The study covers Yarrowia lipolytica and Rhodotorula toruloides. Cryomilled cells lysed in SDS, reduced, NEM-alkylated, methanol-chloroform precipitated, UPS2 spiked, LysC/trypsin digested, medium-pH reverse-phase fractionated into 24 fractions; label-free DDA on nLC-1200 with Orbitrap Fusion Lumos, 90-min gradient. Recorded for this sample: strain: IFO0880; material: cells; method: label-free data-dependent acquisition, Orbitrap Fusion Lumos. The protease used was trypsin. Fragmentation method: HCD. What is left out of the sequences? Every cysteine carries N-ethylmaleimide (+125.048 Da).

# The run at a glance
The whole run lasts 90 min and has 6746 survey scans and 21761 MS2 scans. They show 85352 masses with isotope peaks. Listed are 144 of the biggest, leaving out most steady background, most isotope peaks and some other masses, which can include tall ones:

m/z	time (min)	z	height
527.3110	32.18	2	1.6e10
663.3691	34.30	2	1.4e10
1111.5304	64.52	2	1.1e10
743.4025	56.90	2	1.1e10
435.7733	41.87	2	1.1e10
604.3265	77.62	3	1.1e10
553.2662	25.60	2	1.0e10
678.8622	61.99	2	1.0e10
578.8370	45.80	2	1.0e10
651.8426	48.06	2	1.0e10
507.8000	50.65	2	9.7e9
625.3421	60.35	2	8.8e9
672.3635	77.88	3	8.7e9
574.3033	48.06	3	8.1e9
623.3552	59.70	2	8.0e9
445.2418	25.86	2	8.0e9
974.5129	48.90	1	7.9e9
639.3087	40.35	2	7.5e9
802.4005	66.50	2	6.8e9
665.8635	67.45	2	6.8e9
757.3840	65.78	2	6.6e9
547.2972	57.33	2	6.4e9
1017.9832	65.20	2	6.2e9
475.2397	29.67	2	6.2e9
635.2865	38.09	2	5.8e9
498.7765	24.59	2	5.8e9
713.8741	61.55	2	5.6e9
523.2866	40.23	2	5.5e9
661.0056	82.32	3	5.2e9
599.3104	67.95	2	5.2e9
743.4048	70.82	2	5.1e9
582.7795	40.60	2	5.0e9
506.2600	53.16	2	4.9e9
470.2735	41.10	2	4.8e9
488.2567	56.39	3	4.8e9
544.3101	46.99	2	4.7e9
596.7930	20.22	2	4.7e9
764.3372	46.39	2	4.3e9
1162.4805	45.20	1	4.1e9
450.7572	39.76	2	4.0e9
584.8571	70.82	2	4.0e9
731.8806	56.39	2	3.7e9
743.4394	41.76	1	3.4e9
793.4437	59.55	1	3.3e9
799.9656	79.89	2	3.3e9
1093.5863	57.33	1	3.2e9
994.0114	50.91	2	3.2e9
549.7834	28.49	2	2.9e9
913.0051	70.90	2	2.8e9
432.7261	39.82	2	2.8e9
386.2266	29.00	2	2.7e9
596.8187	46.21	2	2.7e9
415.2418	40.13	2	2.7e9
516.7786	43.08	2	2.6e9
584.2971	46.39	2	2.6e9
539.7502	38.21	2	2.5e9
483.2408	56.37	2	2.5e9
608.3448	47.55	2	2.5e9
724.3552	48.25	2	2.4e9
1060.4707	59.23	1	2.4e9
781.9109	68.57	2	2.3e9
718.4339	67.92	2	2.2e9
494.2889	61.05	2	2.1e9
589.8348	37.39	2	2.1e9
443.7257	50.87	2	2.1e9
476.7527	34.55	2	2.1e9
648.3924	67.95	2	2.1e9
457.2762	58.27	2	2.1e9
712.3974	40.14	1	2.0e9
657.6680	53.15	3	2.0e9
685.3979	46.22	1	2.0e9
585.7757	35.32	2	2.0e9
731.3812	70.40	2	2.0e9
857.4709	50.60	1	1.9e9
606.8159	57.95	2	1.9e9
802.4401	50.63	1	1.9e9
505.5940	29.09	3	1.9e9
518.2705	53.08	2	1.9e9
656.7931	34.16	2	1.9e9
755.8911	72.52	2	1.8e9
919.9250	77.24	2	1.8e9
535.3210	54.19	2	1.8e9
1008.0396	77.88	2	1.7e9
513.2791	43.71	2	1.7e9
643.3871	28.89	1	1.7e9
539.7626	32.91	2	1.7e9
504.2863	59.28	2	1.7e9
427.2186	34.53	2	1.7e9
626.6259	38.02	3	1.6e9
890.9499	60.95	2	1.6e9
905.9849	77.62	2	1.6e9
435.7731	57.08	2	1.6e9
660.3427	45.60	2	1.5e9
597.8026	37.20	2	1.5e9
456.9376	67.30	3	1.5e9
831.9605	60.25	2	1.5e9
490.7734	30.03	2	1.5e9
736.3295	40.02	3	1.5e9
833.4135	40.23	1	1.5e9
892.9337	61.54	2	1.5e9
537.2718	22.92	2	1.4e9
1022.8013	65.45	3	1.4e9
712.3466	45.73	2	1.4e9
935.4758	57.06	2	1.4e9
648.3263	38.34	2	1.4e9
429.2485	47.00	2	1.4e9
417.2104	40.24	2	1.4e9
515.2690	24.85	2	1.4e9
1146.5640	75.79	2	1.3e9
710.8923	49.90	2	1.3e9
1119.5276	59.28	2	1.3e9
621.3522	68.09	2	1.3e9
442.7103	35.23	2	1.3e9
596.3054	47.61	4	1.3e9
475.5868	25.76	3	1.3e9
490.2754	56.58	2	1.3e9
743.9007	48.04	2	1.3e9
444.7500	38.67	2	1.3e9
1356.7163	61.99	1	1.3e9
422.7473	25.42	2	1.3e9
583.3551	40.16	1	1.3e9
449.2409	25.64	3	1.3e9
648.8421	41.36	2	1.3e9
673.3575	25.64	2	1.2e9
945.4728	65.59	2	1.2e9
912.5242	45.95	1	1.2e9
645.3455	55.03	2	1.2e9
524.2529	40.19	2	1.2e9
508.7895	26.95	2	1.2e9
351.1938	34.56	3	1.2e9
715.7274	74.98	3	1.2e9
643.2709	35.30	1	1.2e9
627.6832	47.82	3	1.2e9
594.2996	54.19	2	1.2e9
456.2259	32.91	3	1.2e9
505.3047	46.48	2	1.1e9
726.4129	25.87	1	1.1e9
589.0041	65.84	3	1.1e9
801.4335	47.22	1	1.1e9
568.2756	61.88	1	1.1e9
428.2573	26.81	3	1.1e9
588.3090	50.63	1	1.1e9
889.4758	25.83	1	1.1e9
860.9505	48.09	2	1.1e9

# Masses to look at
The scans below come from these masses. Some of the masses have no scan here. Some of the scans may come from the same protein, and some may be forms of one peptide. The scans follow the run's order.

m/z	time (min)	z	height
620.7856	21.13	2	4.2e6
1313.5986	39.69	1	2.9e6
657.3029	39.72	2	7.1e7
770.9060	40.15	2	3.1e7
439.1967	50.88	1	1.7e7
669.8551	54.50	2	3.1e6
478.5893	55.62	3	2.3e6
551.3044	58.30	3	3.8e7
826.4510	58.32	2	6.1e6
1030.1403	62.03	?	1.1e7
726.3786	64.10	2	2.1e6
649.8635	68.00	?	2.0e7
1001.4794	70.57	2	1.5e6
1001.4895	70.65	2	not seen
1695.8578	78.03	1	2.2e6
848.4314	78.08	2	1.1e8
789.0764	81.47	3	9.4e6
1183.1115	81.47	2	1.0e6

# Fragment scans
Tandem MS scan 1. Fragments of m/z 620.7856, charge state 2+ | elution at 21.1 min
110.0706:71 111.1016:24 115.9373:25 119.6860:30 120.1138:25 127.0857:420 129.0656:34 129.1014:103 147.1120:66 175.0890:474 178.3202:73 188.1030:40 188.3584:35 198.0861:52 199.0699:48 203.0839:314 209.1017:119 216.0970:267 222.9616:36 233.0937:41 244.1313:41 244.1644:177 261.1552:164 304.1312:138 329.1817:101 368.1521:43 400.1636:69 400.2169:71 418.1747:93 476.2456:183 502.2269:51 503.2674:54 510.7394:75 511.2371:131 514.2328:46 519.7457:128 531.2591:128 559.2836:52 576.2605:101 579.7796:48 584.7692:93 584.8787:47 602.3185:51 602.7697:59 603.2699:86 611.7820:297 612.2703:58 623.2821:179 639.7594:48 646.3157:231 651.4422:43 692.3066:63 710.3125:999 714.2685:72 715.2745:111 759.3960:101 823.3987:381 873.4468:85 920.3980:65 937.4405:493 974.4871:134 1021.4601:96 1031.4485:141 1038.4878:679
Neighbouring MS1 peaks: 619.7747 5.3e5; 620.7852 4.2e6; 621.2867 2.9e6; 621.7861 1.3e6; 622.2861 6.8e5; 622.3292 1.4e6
Suggested sequence: AMTNLSM(+15.99)SQNK [very high]
Explained peaks: 129.1014: y1-H2O; 147.1120: y1; 175.0890: a2; 188.1030: TN-CO internal; 198.0861: TN-H2O internal; 203.0839: b2; 216.0970: TN internal; 233.0937: MT internal; 244.1313: y2-NH3; 261.1552: y2; 304.1312: b3; 329.1817: TNL internal; 400.1636: b4-H2O; 418.1747: b4; 476.2456: y4; 503.2674: a5; 510.7394: y9-H2O++; 511.2371: y9-NH3++; 514.2328: b5-NH3; 519.7457: y9++; 531.2591: b5; 559.2836: y5-CH4SO; 576.2605: y10-H2O++; 611.7820: p-H2O++; 612.2703: p-NH3++; 623.2821: y5; 646.3157: y6-CH4SO; 692.3066: y6-H2O; 710.3125: y6; 759.3960: y7-CH4SO; 823.3987: y7; 873.4468: y8-CH4SO; 937.4405: y8; 974.4871: y9-CH4SO; 1021.4601: y9-NH3; 1038.4878: y9

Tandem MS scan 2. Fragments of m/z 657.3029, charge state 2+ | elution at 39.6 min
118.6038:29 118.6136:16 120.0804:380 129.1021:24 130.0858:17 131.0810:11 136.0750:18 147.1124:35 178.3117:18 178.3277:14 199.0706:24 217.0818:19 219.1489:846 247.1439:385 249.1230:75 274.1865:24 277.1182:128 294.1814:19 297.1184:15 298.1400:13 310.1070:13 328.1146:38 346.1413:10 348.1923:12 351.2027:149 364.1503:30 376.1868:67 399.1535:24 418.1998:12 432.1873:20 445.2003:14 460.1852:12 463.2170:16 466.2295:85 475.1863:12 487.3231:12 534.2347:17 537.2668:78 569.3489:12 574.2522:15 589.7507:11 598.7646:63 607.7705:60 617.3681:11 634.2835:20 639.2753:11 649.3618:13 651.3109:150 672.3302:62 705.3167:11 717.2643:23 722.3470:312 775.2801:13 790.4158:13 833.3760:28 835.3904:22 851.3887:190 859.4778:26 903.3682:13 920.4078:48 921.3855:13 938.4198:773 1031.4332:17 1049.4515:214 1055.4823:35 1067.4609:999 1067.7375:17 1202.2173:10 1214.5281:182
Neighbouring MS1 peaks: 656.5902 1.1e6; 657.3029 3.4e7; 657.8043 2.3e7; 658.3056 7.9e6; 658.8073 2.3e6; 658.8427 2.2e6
Suggested sequence: VFESEANADGFK [very high]
Explained peaks: 120.0804: imm. F; 129.1021: y1-H2O; 130.0858: y1-NH3; 147.1124: y1; 199.0706: ES-H2O internal; 217.0818: ES internal; 219.1489: a2; 247.1439: b2; 249.1230: FE-CO internal; 277.1182: FE internal; 294.1814: y2; 346.1413: FES-H2O internal; 348.1923: a3; 351.2027: y3; 364.1503: FES internal; 376.1868: b3; 463.2170: b4; 466.2295: y4; 534.2347: y10++; 537.2668: y5; 574.2522: b5-H2O; 598.7646: y11-H2O++; 607.7705: y11++; 634.2835: y6-NH3; 651.3109: y6; 705.3167: y7-NH3; 722.3470: y7; 833.3760: y8-H2O; 851.3887: y8; 920.4078: y9-H2O; 938.4198: y9; 1049.4515: y10-H2O; 1067.4609: y10; 1214.5281: y11

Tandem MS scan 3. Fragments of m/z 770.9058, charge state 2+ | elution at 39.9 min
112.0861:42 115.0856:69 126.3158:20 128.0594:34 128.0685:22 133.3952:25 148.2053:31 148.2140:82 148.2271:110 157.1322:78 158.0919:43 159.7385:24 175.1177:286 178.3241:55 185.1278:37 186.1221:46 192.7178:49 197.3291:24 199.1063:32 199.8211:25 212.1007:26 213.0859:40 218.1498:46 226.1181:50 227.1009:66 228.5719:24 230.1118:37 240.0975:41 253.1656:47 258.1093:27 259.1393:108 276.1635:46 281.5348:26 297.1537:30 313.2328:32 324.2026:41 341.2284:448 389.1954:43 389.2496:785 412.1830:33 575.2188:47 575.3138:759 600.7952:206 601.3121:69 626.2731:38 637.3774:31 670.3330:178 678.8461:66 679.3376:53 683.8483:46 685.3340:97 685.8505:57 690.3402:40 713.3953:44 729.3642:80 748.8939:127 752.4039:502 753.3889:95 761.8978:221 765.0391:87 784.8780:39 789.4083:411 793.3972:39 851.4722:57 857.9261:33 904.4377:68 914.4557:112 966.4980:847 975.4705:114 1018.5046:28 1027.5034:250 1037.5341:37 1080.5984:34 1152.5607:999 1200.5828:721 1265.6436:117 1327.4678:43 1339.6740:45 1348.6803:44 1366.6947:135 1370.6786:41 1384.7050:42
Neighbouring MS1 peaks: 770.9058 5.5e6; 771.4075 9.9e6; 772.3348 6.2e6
Suggested sequence: ALRPQADVDADLTR [very high]
Explained peaks: 112.0861: imm. R-NH3; 157.1322: a2; 158.0919: y1-NH3; 175.1177: y1; 185.1278: b2; 226.1181: PQ internal; 259.1393: y2-NH3; 276.1635: y2; 297.1537: PQA internal; 313.2328: a3; 324.2026: b3-NH3; 341.2284: b3; 389.2496: y3; 412.1830: PQAD internal; 575.3138: y5; 600.7952: y11++; 626.2731: PQADVD internal; 637.3774: b6; 670.3330: y12-NH3++; 678.8461: y12++; 683.8483: b13++; 690.3402: y6; 752.4039: b7; 761.8978: p-H2O++; 789.4083: y7; 851.4722: b8; 904.4377: y8; 966.4980: b9; 975.4705: y9; 1037.5341: b10; 1152.5607: b11; 1200.5828: y11; 1265.6436: b12; 1348.6803: b13-H2O; 1366.6947: b13

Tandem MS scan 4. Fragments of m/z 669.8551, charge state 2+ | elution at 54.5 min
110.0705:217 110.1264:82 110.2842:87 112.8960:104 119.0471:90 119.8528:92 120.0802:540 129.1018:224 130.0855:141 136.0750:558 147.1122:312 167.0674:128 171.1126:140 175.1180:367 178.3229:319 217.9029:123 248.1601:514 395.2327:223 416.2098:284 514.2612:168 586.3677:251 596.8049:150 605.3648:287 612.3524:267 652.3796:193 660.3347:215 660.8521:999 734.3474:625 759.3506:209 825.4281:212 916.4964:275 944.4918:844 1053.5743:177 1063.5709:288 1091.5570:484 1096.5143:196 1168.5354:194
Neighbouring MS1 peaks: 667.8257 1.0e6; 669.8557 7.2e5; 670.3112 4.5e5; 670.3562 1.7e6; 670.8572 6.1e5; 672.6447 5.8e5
Suggested sequence: ERLDGYPLFTK [very high]
Explained peaks: 120.0802: imm. F; 129.1018: y1-H2O; 130.0855: y1-NH3; 136.0750: imm. Y; 147.1122: y1; 248.1601: y2; 395.2327: y3; 416.2098: b7++; 514.2612: b4; 596.8049: b10++; 605.3648: y5; 660.8521: p-H2O++; 734.3474: b6; 916.4964: a8; 944.4918: b8; 1053.5743: y9; 1091.5570: b9

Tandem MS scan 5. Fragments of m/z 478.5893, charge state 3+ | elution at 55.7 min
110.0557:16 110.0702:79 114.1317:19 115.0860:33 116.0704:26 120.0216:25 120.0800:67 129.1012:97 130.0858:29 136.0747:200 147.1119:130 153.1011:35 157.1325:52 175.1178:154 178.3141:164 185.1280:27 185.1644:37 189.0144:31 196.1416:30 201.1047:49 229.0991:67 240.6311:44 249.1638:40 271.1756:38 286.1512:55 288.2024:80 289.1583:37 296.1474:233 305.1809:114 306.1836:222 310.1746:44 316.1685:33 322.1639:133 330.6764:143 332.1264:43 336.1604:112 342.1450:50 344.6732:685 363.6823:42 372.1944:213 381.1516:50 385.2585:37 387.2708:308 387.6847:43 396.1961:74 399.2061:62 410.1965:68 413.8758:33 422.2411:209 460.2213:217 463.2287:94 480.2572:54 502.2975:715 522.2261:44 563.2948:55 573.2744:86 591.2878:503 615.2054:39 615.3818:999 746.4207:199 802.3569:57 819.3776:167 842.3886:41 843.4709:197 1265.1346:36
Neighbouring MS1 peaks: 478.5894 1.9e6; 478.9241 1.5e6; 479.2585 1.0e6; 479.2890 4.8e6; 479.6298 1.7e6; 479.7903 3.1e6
Suggested sequence: PLHDQPMLDVIR [very high]
Explained peaks: 110.0702: imm. H; 175.1178: y1; 201.1047: PM-CO internal; 229.0991: PM internal; 271.1756: y2-NH3; 288.2024: y2; 296.1474: b5++; 336.1604: b6-NH3++; 344.6732: b6++; 381.1516: HDQ internal; 387.2708: y3; 410.1965: b7++; 422.2411: y7++; 463.2287: b4; 502.2975: y4; 563.2948: a5; 573.2744: b5-H2O; 591.2878: b5; 615.3818: y5; 746.4207: y6; 802.3569: b7-NH3; 819.3776: b7; 843.4709: y7

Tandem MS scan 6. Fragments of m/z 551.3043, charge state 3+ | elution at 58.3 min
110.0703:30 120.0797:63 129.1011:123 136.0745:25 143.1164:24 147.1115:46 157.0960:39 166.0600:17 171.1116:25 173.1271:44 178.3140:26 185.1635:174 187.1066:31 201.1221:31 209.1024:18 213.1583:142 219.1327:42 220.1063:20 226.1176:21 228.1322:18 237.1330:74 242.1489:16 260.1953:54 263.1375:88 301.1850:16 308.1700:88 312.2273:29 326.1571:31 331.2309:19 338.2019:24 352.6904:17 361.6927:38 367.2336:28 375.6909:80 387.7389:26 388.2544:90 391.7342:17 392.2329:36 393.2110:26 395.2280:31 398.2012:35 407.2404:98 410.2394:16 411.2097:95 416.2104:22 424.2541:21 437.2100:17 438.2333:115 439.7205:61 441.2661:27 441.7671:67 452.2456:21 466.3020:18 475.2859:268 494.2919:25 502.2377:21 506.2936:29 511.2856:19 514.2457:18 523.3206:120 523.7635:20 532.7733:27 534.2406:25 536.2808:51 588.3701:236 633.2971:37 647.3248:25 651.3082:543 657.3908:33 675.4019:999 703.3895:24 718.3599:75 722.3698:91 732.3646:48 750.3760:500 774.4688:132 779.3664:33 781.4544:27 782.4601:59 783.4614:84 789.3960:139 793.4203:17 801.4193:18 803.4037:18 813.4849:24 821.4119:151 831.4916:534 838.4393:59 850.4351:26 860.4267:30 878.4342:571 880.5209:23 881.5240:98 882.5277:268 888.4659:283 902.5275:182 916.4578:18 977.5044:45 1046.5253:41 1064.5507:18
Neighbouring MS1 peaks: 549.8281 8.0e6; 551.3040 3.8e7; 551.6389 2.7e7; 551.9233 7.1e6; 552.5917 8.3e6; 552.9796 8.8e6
Suggested sequence: VHAVEDVAGVSLSGALK [very high]
Explained peaks: 110.0703: imm. H; 129.1011: y1-H2O; 143.1164: AV-CO internal; 147.1115: y1; 157.0960: GV internal; 171.1116: AV internal; 173.1271: SL-CO internal; 187.1066: VS internal; 201.1221: SL internal; 209.1024: HA internal; 228.1322: VAG internal; 237.1330: b2; 242.1489: GAL internal; 260.1953: y2; 308.1700: b3; 326.1571: b6++; 331.2309: y3; 338.2019: y7++; 375.6909: b7++; 387.7389: y8++; 388.2544: y4; 407.2404: b4; 411.2097: b8++; 437.2100: HAVE internal; 439.7205: b9++; 475.2859: y5; 523.7635: b11-H2O++; 532.7733: b11++; 536.2808: b5; 588.3701: y6; 633.2971: b6-H2O; 651.3082: b6; 657.3908: y7-H2O; 675.4019: y7; 732.3646: b7-H2O; 750.3760: b7; 774.4688: y8; 793.4203: a8; 803.4037: b8-H2O; 813.4849: y9-H2O; 821.4119: b8; 831.4916: y9; 850.4351: a9; 860.4267: b9-H2O; 878.4342: b9; 902.5275: y10; 977.5044: b10; 1046.5253: b11-H2O

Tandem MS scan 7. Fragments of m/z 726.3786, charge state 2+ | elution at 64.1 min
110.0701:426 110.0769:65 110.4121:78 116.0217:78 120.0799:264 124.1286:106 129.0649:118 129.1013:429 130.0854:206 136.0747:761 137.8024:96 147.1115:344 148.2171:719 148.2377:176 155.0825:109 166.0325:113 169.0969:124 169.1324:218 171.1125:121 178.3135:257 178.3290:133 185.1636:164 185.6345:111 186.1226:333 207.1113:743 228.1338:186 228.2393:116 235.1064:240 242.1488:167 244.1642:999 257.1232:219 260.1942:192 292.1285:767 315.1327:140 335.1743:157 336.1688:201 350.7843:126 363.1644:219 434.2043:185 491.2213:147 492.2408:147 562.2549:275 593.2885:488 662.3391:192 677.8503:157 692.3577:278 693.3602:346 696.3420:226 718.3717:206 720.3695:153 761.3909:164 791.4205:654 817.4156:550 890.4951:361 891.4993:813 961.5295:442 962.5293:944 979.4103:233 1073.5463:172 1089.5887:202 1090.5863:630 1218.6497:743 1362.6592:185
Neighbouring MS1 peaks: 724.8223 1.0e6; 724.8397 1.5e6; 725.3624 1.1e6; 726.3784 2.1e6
Suggested sequence: AYGAQAVVVSFDPK [very high]
Explained peaks: 120.0799: imm. F; 129.1013: y1-H2O; 130.0854: y1-NH3; 136.0747: imm. Y; 147.1115: y1; 207.1113: a2; 235.1064: b2; 244.1642: y2; 257.1232: GAQ internal; 292.1285: b3; 363.1644: b4; 491.2213: b5; 562.2549: b6; 593.2885: y5; 692.3577: y6; 791.4205: y7; 890.4951: y8; 961.5295: y9; 1089.5887: y10

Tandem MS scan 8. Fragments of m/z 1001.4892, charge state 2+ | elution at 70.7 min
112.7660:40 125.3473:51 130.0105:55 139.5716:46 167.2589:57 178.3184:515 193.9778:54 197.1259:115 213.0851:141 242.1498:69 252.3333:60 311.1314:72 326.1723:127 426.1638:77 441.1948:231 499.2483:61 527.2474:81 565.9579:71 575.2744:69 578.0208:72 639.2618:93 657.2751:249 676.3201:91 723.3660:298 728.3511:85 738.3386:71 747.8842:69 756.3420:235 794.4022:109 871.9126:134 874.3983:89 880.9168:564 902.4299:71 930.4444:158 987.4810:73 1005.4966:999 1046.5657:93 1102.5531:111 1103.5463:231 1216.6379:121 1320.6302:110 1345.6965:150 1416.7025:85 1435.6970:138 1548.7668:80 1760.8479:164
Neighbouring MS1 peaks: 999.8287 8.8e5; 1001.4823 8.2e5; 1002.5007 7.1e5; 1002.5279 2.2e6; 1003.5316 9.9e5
Suggested sequence: AAVPDLDTDVPNAPVHEEL [very high]
Explained peaks: 197.1259: VP internal; 213.0851: PD internal; 242.1498: b3; 326.1723: PDL internal; 441.1948: PDLD internal; 527.2474: y4; 657.2751: PDLDTD internal; 723.3660: y6; 794.4022: y7; 871.9126: y16-H2O++; 880.9168: y16++; 930.4444: y17++; 987.4810: y9-H2O; 1005.4966: y9; 1320.6302: y12; 1435.6970: y13; 1548.7668: y14; 1760.8479: y16

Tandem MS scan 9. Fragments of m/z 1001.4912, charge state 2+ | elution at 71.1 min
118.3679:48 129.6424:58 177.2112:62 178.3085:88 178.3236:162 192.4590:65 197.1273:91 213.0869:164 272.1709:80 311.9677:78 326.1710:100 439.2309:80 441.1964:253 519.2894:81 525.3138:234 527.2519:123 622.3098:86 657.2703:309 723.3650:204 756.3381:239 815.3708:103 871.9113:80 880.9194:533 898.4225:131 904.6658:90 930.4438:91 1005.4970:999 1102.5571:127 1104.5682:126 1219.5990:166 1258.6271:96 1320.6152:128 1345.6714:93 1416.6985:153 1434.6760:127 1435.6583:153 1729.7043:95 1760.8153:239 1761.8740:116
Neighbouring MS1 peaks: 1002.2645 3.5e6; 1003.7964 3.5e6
Same precursor as scan 8 and at about the same time. The peaks in common include scan 8's y4, y6, y9, y16, y16++ and y17++.
Suggested sequence: AAVPDLDTDVPNAPVHEEL [high]
Explained peaks: 197.1273: VP internal; 213.0869: PD internal; 326.1710: PDL internal; 441.1964: PDLD internal; 527.2519: y4; 657.2703: PDLDTD internal; 723.3650: y6; 871.9113: y16-H2O++; 880.9194: y16++; 898.4225: b9; 930.4438: y17++; 1005.4970: y9; 1104.5682: y10; 1219.5990: y11; 1435.6583: y13; 1760.8153: y16

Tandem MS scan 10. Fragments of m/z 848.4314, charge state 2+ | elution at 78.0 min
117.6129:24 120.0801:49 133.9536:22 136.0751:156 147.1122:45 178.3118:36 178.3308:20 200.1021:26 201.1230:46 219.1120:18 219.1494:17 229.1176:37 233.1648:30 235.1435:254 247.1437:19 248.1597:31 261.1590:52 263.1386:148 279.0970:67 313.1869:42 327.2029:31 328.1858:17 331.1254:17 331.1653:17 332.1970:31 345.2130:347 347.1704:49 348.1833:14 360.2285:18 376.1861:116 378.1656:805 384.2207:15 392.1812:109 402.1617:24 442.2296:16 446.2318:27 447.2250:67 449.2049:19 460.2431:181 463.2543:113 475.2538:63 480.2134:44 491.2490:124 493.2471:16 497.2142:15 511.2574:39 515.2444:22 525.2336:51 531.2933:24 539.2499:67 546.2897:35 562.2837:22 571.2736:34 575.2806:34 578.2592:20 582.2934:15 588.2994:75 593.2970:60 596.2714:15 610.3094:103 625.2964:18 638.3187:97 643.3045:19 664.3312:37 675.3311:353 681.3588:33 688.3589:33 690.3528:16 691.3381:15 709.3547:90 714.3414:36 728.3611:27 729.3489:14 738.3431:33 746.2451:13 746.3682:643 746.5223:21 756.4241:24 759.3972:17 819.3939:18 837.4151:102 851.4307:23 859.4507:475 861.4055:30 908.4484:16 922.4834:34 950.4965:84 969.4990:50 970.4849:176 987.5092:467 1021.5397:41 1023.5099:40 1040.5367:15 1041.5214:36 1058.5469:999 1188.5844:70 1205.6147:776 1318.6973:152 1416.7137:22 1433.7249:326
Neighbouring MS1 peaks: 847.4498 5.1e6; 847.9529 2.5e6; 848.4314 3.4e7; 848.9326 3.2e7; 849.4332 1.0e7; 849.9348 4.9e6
Suggested sequence: VYDLFAQIASQDPTK [very high]
Explained peaks: 120.0801: imm. F; 136.0751: imm. Y; 147.1122: y1; 200.1021: AQ internal; 201.1230: DL-CO internal; 219.1120: FA internal; 229.1176: DL internal; 233.1648: LF-CO internal; 235.1435: a2; 248.1597: y2; 261.1590: LF internal; 263.1386: b2; 279.0970: YD internal; 313.1869: AQI internal; 327.2029: y3-H2O; 328.1858: y3-NH3; 331.1254: SQD internal; 332.1970: LFA internal; 345.2130: y3; 347.1704: FAQ internal; 376.1861: DLF internal; 378.1656: b3; 384.2207: AQIA internal; 392.1812: YDL internal; 402.1617: ASQD internal; 442.2296: y4-H2O; 447.2250: DLFA internal; 460.2431: y4; 463.2543: a4; 491.2490: b4; 539.2499: YDLF internal; 571.2736: y5-NH3; 588.2994: y5; 638.3187: b5; 675.3311: y6; 681.3588: a6; 691.3381: b6-H2O; 709.3547: b6; 728.3611: y7-H2O; 746.3682: y7; 837.4151: b7; 859.4507: y8; 950.4965: b8; 969.4990: y9-H2O; 970.4849: y9-NH3; 987.5092: y9; 1021.5397: b9; 1040.5367: y10-H2O; 1041.5214: y10-NH3; 1058.5469: y10; 1188.5844: y11-NH3; 1205.6147: y11; 1318.6973: y12; 1433.7249: y13

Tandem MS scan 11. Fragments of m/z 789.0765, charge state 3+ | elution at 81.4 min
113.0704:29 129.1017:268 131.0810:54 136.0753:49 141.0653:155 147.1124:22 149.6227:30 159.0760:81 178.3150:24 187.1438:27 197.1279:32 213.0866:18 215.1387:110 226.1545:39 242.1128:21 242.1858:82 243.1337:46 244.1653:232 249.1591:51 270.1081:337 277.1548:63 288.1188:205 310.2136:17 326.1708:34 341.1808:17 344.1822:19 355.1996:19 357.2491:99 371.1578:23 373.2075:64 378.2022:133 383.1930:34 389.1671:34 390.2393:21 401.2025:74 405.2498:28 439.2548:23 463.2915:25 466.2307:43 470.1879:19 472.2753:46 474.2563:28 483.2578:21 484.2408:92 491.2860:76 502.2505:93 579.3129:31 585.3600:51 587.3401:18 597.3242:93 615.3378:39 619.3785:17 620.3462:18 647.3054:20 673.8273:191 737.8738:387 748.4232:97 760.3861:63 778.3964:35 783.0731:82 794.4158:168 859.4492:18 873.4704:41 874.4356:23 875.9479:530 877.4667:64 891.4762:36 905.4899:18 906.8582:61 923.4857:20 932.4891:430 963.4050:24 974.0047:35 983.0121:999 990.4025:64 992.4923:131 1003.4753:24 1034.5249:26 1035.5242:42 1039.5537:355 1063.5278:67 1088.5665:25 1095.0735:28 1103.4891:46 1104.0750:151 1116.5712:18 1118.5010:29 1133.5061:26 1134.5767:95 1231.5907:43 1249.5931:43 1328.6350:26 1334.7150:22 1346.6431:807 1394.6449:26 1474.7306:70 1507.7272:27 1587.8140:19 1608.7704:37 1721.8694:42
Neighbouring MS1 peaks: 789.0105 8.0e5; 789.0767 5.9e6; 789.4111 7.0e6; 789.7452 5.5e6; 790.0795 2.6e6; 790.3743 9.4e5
Suggested sequence: GTEITLYLKPDAADEYLDLPK [very high]
Explained peaks: 129.1017: y1-H2O; 131.0810: a2; 136.0753: imm. Y; 141.0653: b2-H2O; 147.1124: y1; 159.0760: b2; 187.1438: IT-CO internal; 197.1279: IT-H2O internal; 213.0866: PD internal; 215.1387: IT internal; 226.1545: y2-H2O; 242.1858: LK internal; 243.1337: EI internal; 244.1653: y2; 249.1591: LY-CO internal; 270.1081: b3-H2O; 277.1548: LY internal; 288.1188: b3; 326.1708: DLP internal; 341.1808: KPD internal; 344.1822: TEI internal; 357.2491: y3; 373.2075: a4; 378.2022: TLY internal; 383.1930: b4-H2O; 390.2393: LYL internal; 401.2025: b4; 405.2498: YLK internal; 439.2548: LDLP internal; 470.1879: PDAAD internal; 472.2753: y4; 474.2563: a5; 484.2408: b5-H2O; 491.2860: ITLY internal; 502.2505: b5; 585.3600: y5; 587.3401: a6; 597.3242: b6-H2O; 615.3378: b6; 673.8273: y12++; 737.8738: y13++; 748.4232: y6; 760.3861: b7-H2O; 778.3964: b7; 783.0731: p-H2O+++; 794.4158: y14++; 859.4492: y7-H2O; 873.4704: b8-H2O; 875.9479: y15++; 877.4667: y7; 891.4762: b8; 923.4857: y16-H2O++; 932.4891: y16++; 974.0047: y17-H2O++; 983.0121: y17++; 992.4923: y8; 1039.5537: y18++; 1063.5278: y9; 1095.0735: y19-H2O++; 1104.0750: y19++; 1134.5767: y10; 1231.5907: y11-H2O; 1249.5931: y11; 1328.6350: y12-H2O; 1346.6431: y12; 1474.7306: y13; 1587.8140: y14

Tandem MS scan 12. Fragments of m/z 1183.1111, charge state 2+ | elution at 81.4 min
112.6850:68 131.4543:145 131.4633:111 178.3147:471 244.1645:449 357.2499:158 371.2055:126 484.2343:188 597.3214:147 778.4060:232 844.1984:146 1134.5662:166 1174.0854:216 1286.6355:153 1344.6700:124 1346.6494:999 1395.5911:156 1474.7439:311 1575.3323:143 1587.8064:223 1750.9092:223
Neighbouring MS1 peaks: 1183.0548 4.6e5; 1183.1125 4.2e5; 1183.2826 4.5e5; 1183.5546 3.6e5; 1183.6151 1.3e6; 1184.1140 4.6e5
The same neutral mass as scan 11, in a different charge state and at about the same time. Recurring here: scan 11's b7, y2, y3, y10, y12, y13 and y14.
Suggested sequence: GTEITLYLKPDAADEYLDLPK [high]
Explained peaks: 244.1645: y2; 357.2499: y3; 484.2343: b5-H2O; 597.3214: b6-H2O; 778.4060: b7; 1134.5662: y10; 1174.0854: p-H2O++; 1346.6494: y12; 1474.7439: y13; 1587.8064: y14; 1750.9092: y15

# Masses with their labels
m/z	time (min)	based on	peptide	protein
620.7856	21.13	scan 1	AMTNLSM(+15.99)SQNK	Glycerol-3-phosphate dehydrogenase [NAD(+)] (A0A0K3CC60)
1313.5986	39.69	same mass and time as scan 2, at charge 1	VFESEANADGFK	BY PROTMAP: gi|472587260|gb|EMS24759.1| heat shock protein Hsp90 [Rhodosporidium toruloides NP11] gi|647401187|emb|CDR47262.1| RHTO0S14e01200g1_1 [Rhodosporidium toruloides] (A0A0K3CAF4)
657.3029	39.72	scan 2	VFESEANADGFK	BY PROTMAP: gi|472587260|gb|EMS24759.1| heat shock protein Hsp90 [Rhodosporidium toruloides NP11] gi|647401187|emb|CDR47262.1| RHTO0S14e01200g1_1 [Rhodosporidium toruloides] (A0A0K3CAF4)
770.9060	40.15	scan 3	ALRPQADVDADLTR	Imidazole glycerol phosphate synthase hisHF (A0A0K3C7J2)
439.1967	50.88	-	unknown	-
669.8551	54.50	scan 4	ERLDGYPLFTK	Glycerol-3-phosphate dehydrogenase [NAD(+)] (A0A0K3CC60)
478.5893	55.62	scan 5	PLHDQPMLDVIR	Imidazole glycerol phosphate synthase hisHF (A0A0K3C7J2)
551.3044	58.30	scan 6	VHAVEDVAGVSLSGALK	Glycerol-3-phosphate dehydrogenase [NAD(+)] (A0A0K3CC60)
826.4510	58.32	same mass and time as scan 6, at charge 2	VHAVEDVAGVSLSGALK	Glycerol-3-phosphate dehydrogenase [NAD(+)] (A0A0K3CC60)
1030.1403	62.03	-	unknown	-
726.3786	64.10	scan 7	AYGAQAVVVSFDPK	Imidazole glycerol phosphate synthase hisHF (A0A0K3C7J2)
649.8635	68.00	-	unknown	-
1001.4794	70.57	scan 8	AAVPDLDTDVPNAPVHEEL	BY PROTMAP: gi|472587260|gb|EMS24759.1| heat shock protein Hsp90 [Rhodosporidium toruloides NP11] gi|647401187|emb|CDR47262.1| RHTO0S14e01200g1_1 [Rhodosporidium toruloides] (A0A0K3CAF4)
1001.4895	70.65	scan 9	AAVPDLDTDVPNAPVHEEL	BY PROTMAP: gi|472587260|gb|EMS24759.1| heat shock protein Hsp90 [Rhodosporidium toruloides NP11] gi|647401187|emb|CDR47262.1| RHTO0S14e01200g1_1 [Rhodosporidium toruloides] (A0A0K3CAF4)
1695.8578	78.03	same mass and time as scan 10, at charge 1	VYDLFAQIASQDPTK	BY PROTMAP: gi|472587260|gb|EMS24759.1| heat shock protein Hsp90 [Rhodosporidium toruloides NP11] gi|647401187|emb|CDR47262.1| RHTO0S14e01200g1_1 [Rhodosporidium toruloides] (A0A0K3CAF4)
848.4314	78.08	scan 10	VYDLFAQIASQDPTK	BY PROTMAP: gi|472587260|gb|EMS24759.1| heat shock protein Hsp90 [Rhodosporidium toruloides NP11] gi|647401187|emb|CDR47262.1| RHTO0S14e01200g1_1 [Rhodosporidium toruloides] (A0A0K3CAF4)
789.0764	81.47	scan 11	GTEITLYLKPDAADEYLDLPK	BY PROTMAP: gi|472587260|gb|EMS24759.1| heat shock protein Hsp90 [Rhodosporidium toruloides NP11] gi|647401187|emb|CDR47262.1| RHTO0S14e01200g1_1 [Rhodosporidium toruloides] (A0A0K3CAF4)
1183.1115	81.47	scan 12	GTEITLYLKPDAADEYLDLPK	BY PROTMAP: gi|472587260|gb|EMS24759.1| heat shock protein Hsp90 [Rhodosporidium toruloides NP11] gi|647401187|emb|CDR47262.1| RHTO0S14e01200g1_1 [Rhodosporidium toruloides] (A0A0K3CAF4)

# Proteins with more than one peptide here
- Scans 1, 4 and 6: 3 peptides of Glycerol-3-phosphate dehydrogenase [NAD(+)] (FGENESH: predicted gene_6.87, A0A0K3CC60). These scans cover residues 70-80, 340-356 and 466-476 of its 494 residues.
- Scans 2, 8, 9, 10, 11 and 12: 4 peptides of BY PROTMAP: gi|472587260|gb|EMS24759.1| heat shock protein Hsp90 [Rhodosporidium toruloides NP11] gi|647401187|emb|CDR47262.1| RHTO0S14e01200g1_1 [Rhodosporidium toruloides] (FGENESH: predicted gene_2.550, A0A0K3CAF4). These scans cover residues 189-200, 213-233, 424-438 and 792-810 of its 810 residues.
- Scans 3, 5 and 7: 3 peptides of Imidazole glycerol phosphate synthase hisHF (FGENESH: predicted gene_1.639, A0A0K3C7J2). These scans cover residues 224-237, 359-370 and 446-459 of its 620 residues.